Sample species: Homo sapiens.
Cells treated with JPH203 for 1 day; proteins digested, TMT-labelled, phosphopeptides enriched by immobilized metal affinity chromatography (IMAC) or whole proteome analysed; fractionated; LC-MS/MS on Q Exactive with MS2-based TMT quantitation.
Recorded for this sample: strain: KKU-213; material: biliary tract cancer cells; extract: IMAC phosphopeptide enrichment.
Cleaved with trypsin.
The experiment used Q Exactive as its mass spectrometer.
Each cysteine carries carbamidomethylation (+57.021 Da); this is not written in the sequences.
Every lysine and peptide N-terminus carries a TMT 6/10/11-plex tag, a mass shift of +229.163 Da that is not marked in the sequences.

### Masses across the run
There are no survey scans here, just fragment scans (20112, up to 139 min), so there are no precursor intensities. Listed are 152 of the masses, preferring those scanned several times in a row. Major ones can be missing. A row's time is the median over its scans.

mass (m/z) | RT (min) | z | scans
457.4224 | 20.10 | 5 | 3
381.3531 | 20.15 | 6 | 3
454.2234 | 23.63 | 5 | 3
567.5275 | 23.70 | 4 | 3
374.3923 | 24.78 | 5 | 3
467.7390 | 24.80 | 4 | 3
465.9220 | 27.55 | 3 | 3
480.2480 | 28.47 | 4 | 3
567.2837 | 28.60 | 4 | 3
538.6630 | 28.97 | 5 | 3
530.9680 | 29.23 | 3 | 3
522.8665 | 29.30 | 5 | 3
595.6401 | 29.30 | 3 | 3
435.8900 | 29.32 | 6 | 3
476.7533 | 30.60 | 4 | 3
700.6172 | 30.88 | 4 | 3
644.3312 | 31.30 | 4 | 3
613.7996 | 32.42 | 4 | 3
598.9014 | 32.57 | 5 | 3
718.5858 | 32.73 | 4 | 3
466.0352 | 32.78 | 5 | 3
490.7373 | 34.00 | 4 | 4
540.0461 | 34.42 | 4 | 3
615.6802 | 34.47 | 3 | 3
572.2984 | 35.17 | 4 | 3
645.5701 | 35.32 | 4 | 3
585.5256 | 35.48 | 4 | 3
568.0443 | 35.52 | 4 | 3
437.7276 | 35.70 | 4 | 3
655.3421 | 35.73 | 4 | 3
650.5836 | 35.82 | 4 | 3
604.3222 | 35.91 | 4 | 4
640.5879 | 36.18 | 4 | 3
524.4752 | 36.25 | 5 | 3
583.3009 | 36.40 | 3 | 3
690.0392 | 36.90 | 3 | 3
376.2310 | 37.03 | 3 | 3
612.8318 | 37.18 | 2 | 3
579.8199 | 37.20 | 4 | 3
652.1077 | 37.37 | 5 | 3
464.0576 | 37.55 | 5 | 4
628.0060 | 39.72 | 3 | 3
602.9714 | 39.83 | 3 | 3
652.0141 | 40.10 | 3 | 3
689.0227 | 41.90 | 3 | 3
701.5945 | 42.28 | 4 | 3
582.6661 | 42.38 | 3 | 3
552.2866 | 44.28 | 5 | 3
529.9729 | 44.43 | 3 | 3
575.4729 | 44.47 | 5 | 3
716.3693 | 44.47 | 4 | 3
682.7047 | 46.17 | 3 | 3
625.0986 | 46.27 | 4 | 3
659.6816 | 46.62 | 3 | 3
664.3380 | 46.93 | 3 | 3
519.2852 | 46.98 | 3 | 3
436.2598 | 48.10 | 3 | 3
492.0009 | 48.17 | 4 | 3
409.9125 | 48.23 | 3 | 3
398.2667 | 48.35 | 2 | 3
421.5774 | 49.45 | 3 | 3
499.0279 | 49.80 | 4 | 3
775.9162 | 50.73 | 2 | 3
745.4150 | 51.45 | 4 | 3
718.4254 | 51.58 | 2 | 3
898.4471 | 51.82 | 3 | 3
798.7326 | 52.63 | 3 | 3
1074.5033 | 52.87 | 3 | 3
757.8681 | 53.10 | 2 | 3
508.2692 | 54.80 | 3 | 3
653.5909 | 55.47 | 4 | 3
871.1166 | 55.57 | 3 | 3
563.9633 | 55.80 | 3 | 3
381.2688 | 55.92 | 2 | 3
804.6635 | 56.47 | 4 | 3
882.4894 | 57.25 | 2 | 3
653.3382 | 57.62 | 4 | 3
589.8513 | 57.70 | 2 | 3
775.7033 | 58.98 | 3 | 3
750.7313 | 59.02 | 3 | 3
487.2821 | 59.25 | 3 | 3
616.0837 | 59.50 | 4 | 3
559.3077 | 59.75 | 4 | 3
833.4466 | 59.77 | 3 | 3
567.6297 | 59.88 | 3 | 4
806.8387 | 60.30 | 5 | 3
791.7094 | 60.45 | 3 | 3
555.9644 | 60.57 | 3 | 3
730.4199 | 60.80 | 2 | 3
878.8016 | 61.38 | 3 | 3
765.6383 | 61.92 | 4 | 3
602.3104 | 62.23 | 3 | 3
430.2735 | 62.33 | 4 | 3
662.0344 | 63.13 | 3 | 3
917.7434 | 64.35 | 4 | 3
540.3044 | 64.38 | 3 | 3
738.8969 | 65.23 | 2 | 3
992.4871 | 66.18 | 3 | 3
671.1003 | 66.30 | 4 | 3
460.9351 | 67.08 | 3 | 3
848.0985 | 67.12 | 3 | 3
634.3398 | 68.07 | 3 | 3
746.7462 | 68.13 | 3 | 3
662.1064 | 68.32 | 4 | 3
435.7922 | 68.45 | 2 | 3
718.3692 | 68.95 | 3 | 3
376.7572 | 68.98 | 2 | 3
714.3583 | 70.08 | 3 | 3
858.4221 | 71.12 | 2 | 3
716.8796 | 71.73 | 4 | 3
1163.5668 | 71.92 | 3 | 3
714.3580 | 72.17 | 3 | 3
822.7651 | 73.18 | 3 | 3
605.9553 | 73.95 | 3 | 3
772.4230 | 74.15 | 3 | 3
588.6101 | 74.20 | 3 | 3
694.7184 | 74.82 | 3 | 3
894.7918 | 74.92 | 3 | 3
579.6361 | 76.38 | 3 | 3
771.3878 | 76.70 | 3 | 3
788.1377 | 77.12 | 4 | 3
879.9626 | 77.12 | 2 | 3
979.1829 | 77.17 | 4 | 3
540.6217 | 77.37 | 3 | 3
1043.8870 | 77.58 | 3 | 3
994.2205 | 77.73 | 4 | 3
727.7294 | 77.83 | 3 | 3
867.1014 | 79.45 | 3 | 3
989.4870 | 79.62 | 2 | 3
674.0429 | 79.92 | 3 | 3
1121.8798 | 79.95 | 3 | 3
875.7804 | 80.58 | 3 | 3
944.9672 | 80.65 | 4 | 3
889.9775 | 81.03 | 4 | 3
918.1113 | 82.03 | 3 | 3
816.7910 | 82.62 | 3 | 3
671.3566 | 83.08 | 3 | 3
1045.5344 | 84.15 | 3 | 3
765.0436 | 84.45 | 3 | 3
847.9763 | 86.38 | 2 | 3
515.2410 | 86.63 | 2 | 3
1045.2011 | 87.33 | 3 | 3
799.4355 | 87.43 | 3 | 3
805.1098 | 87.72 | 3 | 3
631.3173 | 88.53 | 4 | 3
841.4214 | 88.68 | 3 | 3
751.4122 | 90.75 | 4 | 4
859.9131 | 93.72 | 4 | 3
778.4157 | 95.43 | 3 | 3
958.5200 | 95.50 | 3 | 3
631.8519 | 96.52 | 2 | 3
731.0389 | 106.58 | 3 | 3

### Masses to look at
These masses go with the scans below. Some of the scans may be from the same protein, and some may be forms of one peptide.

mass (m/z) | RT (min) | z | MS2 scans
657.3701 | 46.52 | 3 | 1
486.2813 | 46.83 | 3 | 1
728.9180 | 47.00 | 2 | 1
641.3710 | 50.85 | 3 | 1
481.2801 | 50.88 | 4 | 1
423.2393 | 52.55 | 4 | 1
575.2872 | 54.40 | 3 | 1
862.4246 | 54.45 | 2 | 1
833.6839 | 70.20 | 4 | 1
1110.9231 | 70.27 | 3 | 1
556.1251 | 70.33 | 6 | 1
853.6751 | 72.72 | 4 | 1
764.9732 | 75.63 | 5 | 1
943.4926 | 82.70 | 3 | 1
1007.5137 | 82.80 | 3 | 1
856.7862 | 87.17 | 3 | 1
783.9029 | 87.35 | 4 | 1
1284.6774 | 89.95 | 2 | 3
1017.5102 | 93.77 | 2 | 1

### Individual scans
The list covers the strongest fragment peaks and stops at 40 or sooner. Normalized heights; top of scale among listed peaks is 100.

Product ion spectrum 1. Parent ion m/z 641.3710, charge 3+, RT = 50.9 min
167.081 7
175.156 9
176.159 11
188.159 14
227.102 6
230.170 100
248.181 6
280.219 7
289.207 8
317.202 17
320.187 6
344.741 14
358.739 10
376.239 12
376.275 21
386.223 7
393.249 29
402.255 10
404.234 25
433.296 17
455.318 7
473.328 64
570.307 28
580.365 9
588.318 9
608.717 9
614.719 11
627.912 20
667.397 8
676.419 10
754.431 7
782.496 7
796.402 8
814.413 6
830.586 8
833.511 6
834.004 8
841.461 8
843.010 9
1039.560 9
Annotation:
- 230.17: intact tag
- 289.21: a1
- 317.20: b1
- 376.24: a2
- 376.28: y1
- 386.22: b2-H2O
- 404.23: b2
- 455.32: y2-H2O
- 473.33: y2
- 570.31: b4-H3PO4
- 608.72: p-H3PO4^3
- 627.91: y7^2
- 782.50: internal-PEVVK
- 796.40: b6-H3PO4
- 830.59: y3
Candidate: SSPS(+79.97)PEVVKPK (confidence 0.98)
From: Probable JmjC domain-containing histone demethylation protein 2C (JMJD1C, Q15652)

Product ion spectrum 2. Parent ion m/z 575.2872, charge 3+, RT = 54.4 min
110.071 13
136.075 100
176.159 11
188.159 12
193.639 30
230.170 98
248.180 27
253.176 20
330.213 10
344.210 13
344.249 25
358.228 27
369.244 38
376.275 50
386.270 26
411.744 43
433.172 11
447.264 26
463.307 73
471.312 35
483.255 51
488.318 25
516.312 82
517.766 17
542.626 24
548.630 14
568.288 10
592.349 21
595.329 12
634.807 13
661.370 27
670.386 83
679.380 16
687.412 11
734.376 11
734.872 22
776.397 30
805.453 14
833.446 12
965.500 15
Annotation:
- 136.08: immonium Y
- 193.64: b1^2
- 230.17: intact tag
- 344.21: b4^2
- 376.28: y1
- 386.27: b1
- 433.17: internal-PGYD
- 463.31: y2
- 483.26: b6^2
- 516.31: b2-NH3
- 517.77: b7-H3PO4^2
- 542.63: p-H3PO4^3
- 592.35: y3
- 661.37: y4-H3PO4
- 670.39: b4-NH3
- 687.41: b4
- 776.40: y5-H3PO4
- 833.45: b5-NH3
- 965.50: b6
Candidate: RFPGYDS(+79.97)ESK (confidence 0.99)
From: Large ribosomal subunit protein uL18 (RPL5, P46777)

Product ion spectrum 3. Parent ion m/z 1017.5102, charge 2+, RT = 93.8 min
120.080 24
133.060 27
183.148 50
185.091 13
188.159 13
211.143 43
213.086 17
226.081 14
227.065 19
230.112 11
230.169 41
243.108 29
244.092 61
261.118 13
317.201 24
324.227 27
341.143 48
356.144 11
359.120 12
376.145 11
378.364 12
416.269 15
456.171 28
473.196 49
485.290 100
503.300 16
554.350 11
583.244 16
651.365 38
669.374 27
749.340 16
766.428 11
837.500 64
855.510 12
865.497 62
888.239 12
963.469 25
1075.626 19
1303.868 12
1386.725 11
Annotation:
- 120.08: immonium F
- 133.06: y1
- 183.15: internal-PL-CO
- 185.09: internal-SP
- 211.14: internal-PL
- 213.09: internal-PD
- 230.17: intact tag
- 243.11: y2-H2O
- 244.09: y2-NH3
- 261.12: y2
- 317.20: b1
- 324.23: internal-PLL
- 341.14: internal-QPD
- 359.12: y3-NH3
- 376.15: y3
- 416.27: b2
- 456.17: y4-NH3
- 473.20: y4
- 485.29: b3-H2O
- 503.30: b3
- 583.24: y5-H2O
- 669.37: b5-H3PO4
- 749.34: b5-H2O
- 766.43: b6-H3PO4
- 865.50: b7-H3PO4
- 963.47: b7
- 1075.63: b9-H3PO4
Candidate: SVSPS(+79.97)PVPLLFQPDQN (confidence 0.85); SVS(+79.97)PSPVPLLFQPDQN (confidence 0.15)
From: Isoform 2 of Kinesin-like protein KIF23 (KIF23, Q02241-2) (or a close relative)

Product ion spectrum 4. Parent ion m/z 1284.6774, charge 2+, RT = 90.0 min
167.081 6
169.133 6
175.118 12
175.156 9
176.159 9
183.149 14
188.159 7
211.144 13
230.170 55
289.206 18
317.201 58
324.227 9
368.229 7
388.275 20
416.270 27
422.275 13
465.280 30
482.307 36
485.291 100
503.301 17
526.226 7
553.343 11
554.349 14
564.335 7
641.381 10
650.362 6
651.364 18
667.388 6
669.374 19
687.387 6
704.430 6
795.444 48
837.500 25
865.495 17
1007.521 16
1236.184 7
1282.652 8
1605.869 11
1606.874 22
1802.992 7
Against scan 3, the neutral mass is about 534.33 Da heavier. Recurring here: scan 3's b1, b2 and b3. Shifted by that mass: scan 3's y1 to 667.39 (y6 here), y2 to 795.44 (y7 here), y4 to 1007.52 (y9 here).
Annotation:
- 175.12: y1
- 183.15: internal-PL-CO
- 211.14: internal-PL
- 230.17: intact tag
- 289.21: a1
- 317.20: b1
- 324.23: internal-PLL
- 368.23: y3-NH3
- 388.28: a2
- 416.27: b2
- 465.28: y4-NH3
- 482.31: y4
- 485.29: b3-H2O
- 503.30: b3
- 526.23: internal-PDQNA
- 553.34: y5
- 650.36: y6-NH3
- 667.39: y6
- 669.37: b5-H3PO4
- 795.44: y7
- 865.50: b7-H3PO4
- 1007.52: y9
- 1282.65: y11
- 1605.87: y14
Candidate: SVSPS(+79.97)PVPLLFQPDQNAPPIR (confidence 0.90); SVS(+79.97)PSPVPLLFQPDQNAPPIR (confidence 0.10)
From: Isoform 2 of Kinesin-like protein KIF23 (KIF23, Q02241-2) (or a close relative)

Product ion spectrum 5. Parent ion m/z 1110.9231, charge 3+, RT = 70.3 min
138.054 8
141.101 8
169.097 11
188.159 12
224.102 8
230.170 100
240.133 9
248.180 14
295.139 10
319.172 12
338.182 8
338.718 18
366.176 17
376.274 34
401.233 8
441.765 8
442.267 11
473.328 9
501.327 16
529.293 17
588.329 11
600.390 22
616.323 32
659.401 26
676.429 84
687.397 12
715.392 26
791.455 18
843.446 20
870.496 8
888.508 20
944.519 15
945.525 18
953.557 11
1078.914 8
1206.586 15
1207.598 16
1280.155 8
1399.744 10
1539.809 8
Annotation:
- 230.17: intact tag
- 338.72: y4^2
- 376.27: y1
- 401.23: b3
- 529.29: b4
- 588.33: a5
- 616.32: b5
- 659.40: y4-NH3
- 676.43: y4
- 687.40: a6
- 715.39: b6
- 843.45: b7
- 870.50: y6-NH3
- 1206.59: b10
- 1207.60: b10 iso1
Candidate: GGGQSVQFTDIETLKQES(+79.97)PNGSRK (confidence 0.65); GGGQSVQFTDIET(+79.97)LKQESPNGSRK (confidence 0.20)
From: Isoform 2 of Kinesin-like protein KIF23 (KIF23, Q02241-2) (or a close relative)

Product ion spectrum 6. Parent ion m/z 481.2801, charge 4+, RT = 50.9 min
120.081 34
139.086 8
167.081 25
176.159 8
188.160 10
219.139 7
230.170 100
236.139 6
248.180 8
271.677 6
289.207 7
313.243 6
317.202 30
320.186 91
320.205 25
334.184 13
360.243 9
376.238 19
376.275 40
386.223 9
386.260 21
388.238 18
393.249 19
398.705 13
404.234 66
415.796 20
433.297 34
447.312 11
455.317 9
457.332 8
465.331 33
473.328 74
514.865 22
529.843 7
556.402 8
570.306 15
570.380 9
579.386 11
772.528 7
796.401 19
Same neutral mass as scan 1, at another charge and at about the same time. The peaks in common include scan 1's b1, b2, y1 and y2.
Annotation:
- 230.17: intact tag
- 289.21: a1
- 317.20: b1
- 376.24: a2
- 376.28: y1
- 386.22: b2-H2O
- 404.23: b2
- 415.80: y3^2
- 455.32: y2-H2O
- 457.33: internal-VK
- 465.33: y4^2
- 473.33: y2
- 514.87: y5^2
- 556.40: internal-VVK
- 570.31: b4-H3PO4
- 570.38: y6-H2O^2
- 579.39: y6^2
- 796.40: b6-H3PO4
Candidate: SSPS(+79.97)PEVVKPK (confidence 0.95)
From: Probable JmjC domain-containing histone demethylation protein 2C (JMJD1C, Q15652)

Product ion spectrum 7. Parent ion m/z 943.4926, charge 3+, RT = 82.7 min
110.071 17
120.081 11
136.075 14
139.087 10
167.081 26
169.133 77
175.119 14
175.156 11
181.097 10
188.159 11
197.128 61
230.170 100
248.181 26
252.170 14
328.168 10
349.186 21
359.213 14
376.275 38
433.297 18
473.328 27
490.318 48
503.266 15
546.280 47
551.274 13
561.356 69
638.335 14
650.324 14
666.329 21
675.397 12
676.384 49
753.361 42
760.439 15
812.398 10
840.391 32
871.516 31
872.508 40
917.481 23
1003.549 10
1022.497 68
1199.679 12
Annotation:
- 136.08: immonium Y
- 169.13: internal-PV-CO
- 197.13: internal-PV
- 230.17: intact tag
- 328.17: internal-PVM
- 359.21: b1
- 376.28: y1
- 433.30: y2
- 490.32: y3
- 503.27: b3
- 561.36: y4
- 638.34: a4
- 666.33: b4
- 676.38: y5
- 753.36: b5
- 812.40: a6
- 840.39: b6
- 872.51: y7
- 1003.55: y8
- 1022.50: b8-H3PO4
Candidate: EGSYSSLS(+79.97)PPTLTPVMPVN(+0.98)AGGK (confidence 0.85)
From: Probable JmjC domain-containing histone demethylation protein 2C (JMJD1C, Q15652)

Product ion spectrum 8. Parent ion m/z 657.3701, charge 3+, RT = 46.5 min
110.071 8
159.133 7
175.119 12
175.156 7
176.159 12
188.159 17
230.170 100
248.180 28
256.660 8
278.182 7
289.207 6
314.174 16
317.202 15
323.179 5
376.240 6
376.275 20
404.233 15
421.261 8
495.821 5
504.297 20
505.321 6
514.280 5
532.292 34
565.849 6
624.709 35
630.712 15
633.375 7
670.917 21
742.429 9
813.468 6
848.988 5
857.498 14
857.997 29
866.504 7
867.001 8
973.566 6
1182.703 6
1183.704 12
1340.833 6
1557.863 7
Annotation:
- 230.17: intact tag
- 289.21: a1
- 317.20: b1
- 376.24: a2
- 376.28: y1
- 404.23: b2
- 495.82: y4^2
- 504.30: a3
- 505.32: y2
- 514.28: b3-H2O
- 532.29: b3
- 565.85: y6-H3PO4^2
- 624.71: p-H3PO4^3
- 633.38: y3
- 670.92: y8-H3PO4^2
- 742.43: b5
- 813.47: b6
- 1340.83: y8-H3PO4
Candidate: SSQPLAS(+79.97)KQEK (confidence 0.99)
From: High mobility group protein HMG-I/HMG-Y (HMGA1, P17096)

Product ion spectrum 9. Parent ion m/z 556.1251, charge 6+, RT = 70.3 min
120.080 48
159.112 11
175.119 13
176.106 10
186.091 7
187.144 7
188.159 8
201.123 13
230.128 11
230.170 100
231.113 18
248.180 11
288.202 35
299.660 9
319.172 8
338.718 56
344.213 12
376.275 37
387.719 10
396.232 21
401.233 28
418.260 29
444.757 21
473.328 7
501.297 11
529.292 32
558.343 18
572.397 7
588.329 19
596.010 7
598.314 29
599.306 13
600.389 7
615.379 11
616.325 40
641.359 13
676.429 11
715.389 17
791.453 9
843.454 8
Annotation:
- 120.08: immonium F
- 230.17: intact tag
- 338.72: y4^2
- 344.21: b2
- 376.28: y1
- 387.72: y5-NH3^2
- 396.23: y5^2
- 401.23: b3
- 444.76: y6^2
- 501.30: a4
- 529.29: b4
- 572.40: internal-TLK
- 588.33: a5
- 598.31: b5-H2O
- 616.33: b5
- 676.43: y4
- 715.39: b6
- 791.45: y5
- 843.45: b7
Candidate: GGGQSVQFT(+79.97)DIETLKQESPN(+0.98)GSRK (confidence 0.90)
From: Isoform 2 of Kinesin-like protein KIF23 (KIF23, Q02241-2) (or a close relative)

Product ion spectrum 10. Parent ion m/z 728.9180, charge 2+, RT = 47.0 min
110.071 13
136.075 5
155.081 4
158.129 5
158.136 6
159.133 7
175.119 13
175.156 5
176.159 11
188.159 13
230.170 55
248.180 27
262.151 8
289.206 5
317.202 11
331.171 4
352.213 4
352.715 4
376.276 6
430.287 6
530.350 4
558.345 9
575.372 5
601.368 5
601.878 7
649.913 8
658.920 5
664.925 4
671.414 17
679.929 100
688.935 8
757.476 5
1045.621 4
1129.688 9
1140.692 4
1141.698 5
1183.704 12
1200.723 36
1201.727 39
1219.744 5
Annotation:
- 175.12: y1
- 230.17: intact tag
- 262.15: y2
- 289.21: a1
- 317.20: b1
- 331.17: y3-H3PO4
- 430.29: b2
- 530.35: a3
- 558.35: b3
- 679.93: p-H3PO4^2
Candidate: SLQKLS(+79.97)SR (confidence 0.95)
From: BMP-2-inducible protein kinase (BMP2K, Q9NSY1) (or a close relative)

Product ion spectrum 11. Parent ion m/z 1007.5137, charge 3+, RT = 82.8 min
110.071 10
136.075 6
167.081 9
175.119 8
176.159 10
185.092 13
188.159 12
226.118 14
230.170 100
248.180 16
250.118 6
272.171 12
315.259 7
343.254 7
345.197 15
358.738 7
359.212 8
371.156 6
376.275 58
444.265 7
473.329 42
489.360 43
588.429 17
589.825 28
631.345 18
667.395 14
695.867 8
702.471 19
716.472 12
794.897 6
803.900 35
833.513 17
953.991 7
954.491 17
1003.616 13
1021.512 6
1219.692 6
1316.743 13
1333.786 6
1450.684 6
Annotation:
- 136.08: immonium Y
- 167.08: internal-PS-H2O
- 185.09: internal-PS
- 230.17: intact tag
- 358.74: b2^2
- 359.21: b1
- 371.16: internal-PSEG
- 376.28: y1
- 489.36: y2
- 588.43: y3
- 589.83: b6^2
- 631.35: b7-H3PO4^2
- 695.87: b8-H3PO4^2
- 702.47: y4
- 716.47: b2
- 803.90: b10-H3PO4^2
- 833.51: y5
- 1003.62: y7
- 1219.69: y9
- 1316.74: y10
Candidate: EKPSYDT(+79.97)ETDPSEGLMNVLK (confidence 0.85); EKPS(+79.97)YDTETDPSEGLMNVLK (confidence 0.10)
From: Calcyclin-binding protein (CACYBP, Q9HB71)

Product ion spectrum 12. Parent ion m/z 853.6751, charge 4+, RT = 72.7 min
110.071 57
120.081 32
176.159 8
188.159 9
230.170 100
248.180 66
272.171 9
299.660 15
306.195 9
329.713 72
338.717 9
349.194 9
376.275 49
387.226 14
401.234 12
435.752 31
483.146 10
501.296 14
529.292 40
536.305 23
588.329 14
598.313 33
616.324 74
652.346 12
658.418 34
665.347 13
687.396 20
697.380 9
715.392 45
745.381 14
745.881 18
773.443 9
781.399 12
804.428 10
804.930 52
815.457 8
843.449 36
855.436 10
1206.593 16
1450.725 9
Annotation:
- 120.08: immonium F
- 230.17: intact tag
- 329.71: y4-H3PO4^2
- 376.28: y1
- 401.23: b3
- 501.30: a4
- 529.29: b4
- 588.33: a5
- 598.31: b5-H2O
- 616.32: b5
- 658.42: y4-H3PO4
- 687.40: a6
- 697.38: b6-H2O
- 715.39: b6
- 815.46: a7
- 843.45: b7
- 1206.59: b10
Candidate: GGGQSVQFTDIETLKQES(+79.97)PNGS(+79.97)RK as its M+1 isotope (confidence 0.65); GGGQSVQFTDIET(+79.97)LKQESPNGS(+79.97)RK as its M+1 isotope (confidence 0.10); GGGQSVQFTDIET(+79.97)LKQES(+79.97)PNGSRK as its M+1 isotope (confidence 0.05); GGGQSVQFTDIET(+79.97)LKQES(+79.97)PN(+0.98)GSRK (confidence 0.05)
From: Isoform 2 of Kinesin-like protein KIF23 (KIF23, Q02241-2) (or a close relative)

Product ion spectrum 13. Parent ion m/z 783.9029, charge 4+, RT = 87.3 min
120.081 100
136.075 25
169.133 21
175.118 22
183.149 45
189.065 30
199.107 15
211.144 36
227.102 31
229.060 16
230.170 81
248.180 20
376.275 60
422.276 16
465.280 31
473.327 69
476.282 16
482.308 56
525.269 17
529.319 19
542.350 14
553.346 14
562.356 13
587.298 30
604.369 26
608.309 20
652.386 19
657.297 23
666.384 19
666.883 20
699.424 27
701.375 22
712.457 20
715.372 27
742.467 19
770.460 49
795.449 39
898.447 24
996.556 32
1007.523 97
Annotation:
- 120.08: immonium F
- 175.12: y1
- 230.17: intact tag
- 465.28: y4-NH3
- 482.31: y4
- 525.27: b7-H3PO4^2
- 553.35: y5
- 657.30: b9-H2O^2
- 715.37: b11-H3PO4^2
- 795.45: y7
- 1007.52: y9
Candidate: VTQRS(+79.97)VS(+79.97)PSPVPLLFQPDQNAPPIR (confidence 0.35); VT(+79.97)QRSVS(+79.97)PSPVPLLFQPDQNAPPIR (confidence 0.25); VTQRSVS(+79.97)PS(+79.97)PVPLLFQPDQNAPPIR (confidence 0.15); VT(+79.97)QRS(+79.97)VSPSPVPLLFQPDQNAPPIR (confidence 0.05)
From: Isoform 2 of Kinesin-like protein KIF23 (KIF23, Q02241-2) (or a close relative)

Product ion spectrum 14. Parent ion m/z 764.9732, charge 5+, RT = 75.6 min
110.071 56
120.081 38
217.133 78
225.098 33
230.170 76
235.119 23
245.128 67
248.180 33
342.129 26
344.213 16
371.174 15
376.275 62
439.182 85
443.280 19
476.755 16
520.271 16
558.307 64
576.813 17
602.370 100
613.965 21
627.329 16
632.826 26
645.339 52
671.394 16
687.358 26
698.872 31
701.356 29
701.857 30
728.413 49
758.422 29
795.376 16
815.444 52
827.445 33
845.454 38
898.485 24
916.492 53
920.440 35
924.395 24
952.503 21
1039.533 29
Annotation:
- 110.07: immonium H
- 120.08: immonium F
- 217.13: internal-PF-CO
- 225.10: internal-SH
- 230.17: intact tag
- 235.12: internal-PH
- 245.13: internal-PF
- 342.13: internal-PED
- 344.21: b1
- 376.28: y1
- 439.18: internal-PPED
- 443.28: b2
- 476.76: y7-H3PO4^2
- 520.27: y8-H3PO4^2
- 558.31: b3
- 576.81: y9-H3PO4^2
- 602.37: y3
- 613.97: b15^3
- 627.33: b4-H2O
- 632.83: b10^2
- 645.34: b4
- 671.39: y4-H3PO4
- 698.87: y11-H3PO4^2
- 701.36: b11^2
- 701.86: b11^2 iso1
- 728.41: y5-H3PO4
- 758.42: b5
- 815.44: y6-H3PO4
- 827.45: b6-H2O
- 845.45: b6
- 898.49: b7-H2O
- 916.49: b7
- 920.44: b15^2
- 952.50: y7-H3PO4
- 1039.53: y8-H3PO4
Candidate: NVDSLSAPHNHPPEDPFGSVPFISHSGS(+79.97)PEK (confidence 0.99)
From: BMP-2-inducible protein kinase (BMP2K, Q9NSY1)

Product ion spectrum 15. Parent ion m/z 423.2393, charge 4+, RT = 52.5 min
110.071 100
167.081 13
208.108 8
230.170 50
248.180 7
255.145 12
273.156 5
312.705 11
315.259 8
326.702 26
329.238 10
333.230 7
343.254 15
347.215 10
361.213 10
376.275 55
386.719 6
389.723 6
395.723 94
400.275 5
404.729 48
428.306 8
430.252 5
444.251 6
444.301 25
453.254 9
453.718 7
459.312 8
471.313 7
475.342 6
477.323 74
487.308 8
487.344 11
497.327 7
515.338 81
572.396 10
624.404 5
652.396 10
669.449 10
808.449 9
Annotation:
- 110.07: immonium H
- 230.17: intact tag
- 315.26: a1
- 326.70: b4^2
- 343.25: b1
- 361.21: b5-H3PO4^2
- 376.28: y1
- 404.73: b6-H3PO4^2
- 444.30: b2
- 453.25: b7-H3PO4^2
- 453.72: b6^2
- 459.31: y2-H2O
- 477.32: y2
- 487.34: a3
- 497.33: b3-H2O
- 515.34: b3
- 572.40: y3-H2O
- 624.40: a4
- 652.40: b4
- 669.45: y4-H2O
- 808.45: b6-H3PO4
Candidate: ITAHS(+79.97)SPPLTK (confidence 0.55); ITAHSS(+79.97)PPLTK (confidence 0.40)
From: Probable JmjC domain-containing histone demethylation protein 2C (JMJD1C, Q15652)

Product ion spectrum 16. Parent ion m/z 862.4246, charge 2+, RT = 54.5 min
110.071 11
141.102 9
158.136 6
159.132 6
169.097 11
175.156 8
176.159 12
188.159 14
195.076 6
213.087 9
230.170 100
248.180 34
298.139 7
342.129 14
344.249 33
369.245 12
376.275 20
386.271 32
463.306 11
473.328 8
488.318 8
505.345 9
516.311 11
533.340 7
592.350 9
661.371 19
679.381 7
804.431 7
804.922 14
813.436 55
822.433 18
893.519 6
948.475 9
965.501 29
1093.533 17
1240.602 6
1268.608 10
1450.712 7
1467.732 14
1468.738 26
Same neutral mass as scan 2, in a different charge state and at about the same time. The peaks in common include scan 2's b1, b6, y1, y2 and y3.
Annotation:
- 230.17: intact tag
- 376.28: y1
- 386.27: b1
- 463.31: y2
- 505.35: a2
- 516.31: b2-NH3
- 533.34: b2
- 592.35: y3
- 661.37: y4-H3PO4
- 813.44: p-H3PO4^2
- 948.48: b6-NH3
- 965.50: b6
- 1093.53: y8-H3PO4
- 1240.60: y9-H3PO4
Candidate: RFPGYDS(+79.97)ESK (confidence 0.99)
From: Large ribosomal subunit protein uL18 (RPL5, P46777)

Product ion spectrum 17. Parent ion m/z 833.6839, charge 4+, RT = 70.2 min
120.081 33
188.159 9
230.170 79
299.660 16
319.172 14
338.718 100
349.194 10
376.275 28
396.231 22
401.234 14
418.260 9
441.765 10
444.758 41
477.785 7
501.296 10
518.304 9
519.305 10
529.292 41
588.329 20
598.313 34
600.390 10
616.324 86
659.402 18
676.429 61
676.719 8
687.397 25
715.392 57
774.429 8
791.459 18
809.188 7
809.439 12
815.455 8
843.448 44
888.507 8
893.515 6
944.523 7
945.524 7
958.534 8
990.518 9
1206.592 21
Same neutral mass as scan 9, at another charge and at about the same time. A modification may sit on another residue here, which would move the fragments between the two sites. The peaks in common include scan 9's b6, b7, y1, y4, y4^2, y5, y5^2 and y6^2.
Annotation:
- 120.08: immonium F
- 230.17: intact tag
- 338.72: y4^2
- 376.28: y1
- 396.23: y5^2
- 401.23: b3
- 444.76: y6^2
- 501.30: a4
- 529.29: b4
- 588.33: a5
- 598.31: b5-H2O
- 616.32: b5
- 659.40: y4-NH3
- 676.43: y4
- 687.40: a6
- 715.39: b6
- 774.43: y5-NH3
- 791.46: y5
- 809.19: p-H3PO4^4
- 809.44: p-H3PO4^4 iso1
- 815.46: a7
- 843.45: b7
- 888.51: y6
- 893.52: y12-H3PO4^2
- 990.52: b8
- 1206.59: b10
Candidate: GGGQSVQFTDIETLKQES(+79.97)PN(+0.98)GSRK (confidence 0.90)
From: Isoform 2 of Kinesin-like protein KIF23 (KIF23, Q02241-2) (or a close relative)

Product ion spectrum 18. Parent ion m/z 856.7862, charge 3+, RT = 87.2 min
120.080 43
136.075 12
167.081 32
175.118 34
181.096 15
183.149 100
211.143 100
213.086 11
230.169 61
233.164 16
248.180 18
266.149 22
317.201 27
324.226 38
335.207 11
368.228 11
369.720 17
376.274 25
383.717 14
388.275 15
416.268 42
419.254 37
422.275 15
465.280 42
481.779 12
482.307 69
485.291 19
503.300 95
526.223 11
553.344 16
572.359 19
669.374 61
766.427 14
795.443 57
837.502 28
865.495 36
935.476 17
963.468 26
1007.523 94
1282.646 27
The same neutral mass as scan 4, at another charge, but 3 min earlier. Recurring here: that scan's b2, b3, y1, y4, y5, y7, y9 and y11.
Annotation:
- 120.08: immonium F
- 175.12: y1
- 183.15: internal-PL-CO
- 211.14: internal-PL
- 213.09: internal-PD
- 230.17: intact tag
- 266.15: internal-APP
- 317.20: b1
- 324.23: internal-PLL
- 368.23: y3-NH3
- 388.28: a2
- 416.27: b2
- 465.28: y4-NH3
- 482.31: y4
- 485.29: b3-H2O
- 503.30: b3
- 526.22: internal-PDQNA
- 553.34: y5
- 669.37: b5-H3PO4
- 766.43: b6-H3PO4
- 795.44: y7
- 865.50: b7-H3PO4
- 935.48: a7
- 963.47: b7
- 1007.52: y9
- 1282.65: y11
Candidate: SVSPS(+79.97)PVPLLFQPDQNAPPIR (confidence 0.98)
From: Isoform 2 of Kinesin-like protein KIF23 (KIF23, Q02241-2) (or a close relative)

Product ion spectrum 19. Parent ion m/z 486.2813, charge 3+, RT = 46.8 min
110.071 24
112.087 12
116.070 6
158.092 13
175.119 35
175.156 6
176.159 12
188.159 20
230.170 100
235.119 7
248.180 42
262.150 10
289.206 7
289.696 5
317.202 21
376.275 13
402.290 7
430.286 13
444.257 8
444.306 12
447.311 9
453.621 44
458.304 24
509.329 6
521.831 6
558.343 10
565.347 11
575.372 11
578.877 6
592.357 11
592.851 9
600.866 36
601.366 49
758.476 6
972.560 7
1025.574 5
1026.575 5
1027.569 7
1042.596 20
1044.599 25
Same neutral mass as scan 10, in a different charge state and at about the same time. Shared peaks include that scan's b1, b2, b3, y1 and y2.
Annotation:
- 112.09: immonium R-NH3
- 158.09: y1-NH3
- 175.12: y1
- 230.17: intact tag
- 262.15: y2
- 289.21: a1
- 317.20: b1
- 402.29: a2
- 430.29: b2
- 444.26: y4-H3PO4
- 453.62: p-H3PO4^3
- 458.30: b4^2
- 521.83: y7-H3PO4^2
- 558.34: b3
Candidate: SLQKLS(+79.97)SR (confidence 0.85); SLQKLSS(+79.97)R (confidence 0.15)
From: BMP-2-inducible protein kinase (BMP2K, Q9NSY1) (or a close relative)

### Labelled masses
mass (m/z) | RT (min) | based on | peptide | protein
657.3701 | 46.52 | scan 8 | SSQPLAS(+79.97)KQEK | HMGA1
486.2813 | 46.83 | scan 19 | SLQKLS(+79.97)SR (site uncertain) | BMP2K (or a close relative)
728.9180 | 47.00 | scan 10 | SLQKLS(+79.97)SR | BMP2K (or a close relative)
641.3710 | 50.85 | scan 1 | SSPS(+79.97)PEVVKPK | JMJD1C
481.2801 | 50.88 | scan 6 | SSPS(+79.97)PEVVKPK | JMJD1C
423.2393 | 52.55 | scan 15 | ITAHS(+79.97)SPPLTK (site uncertain) | JMJD1C
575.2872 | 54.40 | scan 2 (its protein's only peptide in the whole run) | RFPGYDS(+79.97)ESK | RPL5 (rests on one peptide)
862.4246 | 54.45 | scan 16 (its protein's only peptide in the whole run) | RFPGYDS(+79.97)ESK | RPL5 (rests on one peptide)
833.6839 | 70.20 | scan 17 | GGGQSVQFTDIETLKQES(+79.97)PN(+0.98)GSRK | KIF23 (or a close relative)
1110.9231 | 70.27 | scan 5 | GGGQSVQFTDIETLKQES(+79.97)PNGSRK (site uncertain) | KIF23 (or a close relative)
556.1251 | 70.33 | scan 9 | GGGQSVQFT(+79.97)DIETLKQESPN(+0.98)GSRK | KIF23 (or a close relative)
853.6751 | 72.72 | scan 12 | GGGQSVQFTDIETLKQES(+79.97)PNGS(+79.97)RK as its M+1 isotope (modification uncertain) | KIF23 (or a close relative)
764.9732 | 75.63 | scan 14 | NVDSLSAPHNHPPEDPFGSVPFISHSGS(+79.97)PEK | BMP2K
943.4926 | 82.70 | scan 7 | EGSYSSLS(+79.97)PPTLTPVMPVN(+0.98)AGGK | JMJD1C
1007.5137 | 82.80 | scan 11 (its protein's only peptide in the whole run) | EKPSYDT(+79.97)ETDPSEGLMNVLK (site uncertain) | CACYBP (rests on one peptide)
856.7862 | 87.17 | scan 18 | SVSPS(+79.97)PVPLLFQPDQNAPPIR | KIF23 (or a close relative)
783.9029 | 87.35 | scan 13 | VTQRS(+79.97)VS(+79.97)PSPVPLLFQPDQNAPPIR (site uncertain) | KIF23 (or a close relative)
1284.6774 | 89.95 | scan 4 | SVSPS(+79.97)PVPLLFQPDQNAPPIR (site uncertain) | KIF23 (or a close relative)
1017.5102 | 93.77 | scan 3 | SVSPS(+79.97)PVPLLFQPDQN (site uncertain) | KIF23 (or a close relative)

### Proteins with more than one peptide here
- Scans 1, 6, 7 and 15: 3 peptides of Probable JmjC domain-containing histone demethylation protein 2C (JMJD1C, Q15652). These scans cover residues 638-648, 938-948 and 1221-1243 of its 2540 residues.
- Scans 3, 4, 5, 9, 12, 13, 17 and 18: 4 peptides of Isoform 2 of Kinesin-like protein KIF23 (KIF23, Q02241-2). These scans cover residues 678-702 and 781-804 of its 856 residues. Each could also come from a close relative.
- Scans 10, 14 and 19: 2 peptides of BMP-2-inducible protein kinase (BMP2K, Q9NSY1). These scans cover residues 662-692 and 974-981 of its 1161 residues. 1 of the peptides could also come from a close relative.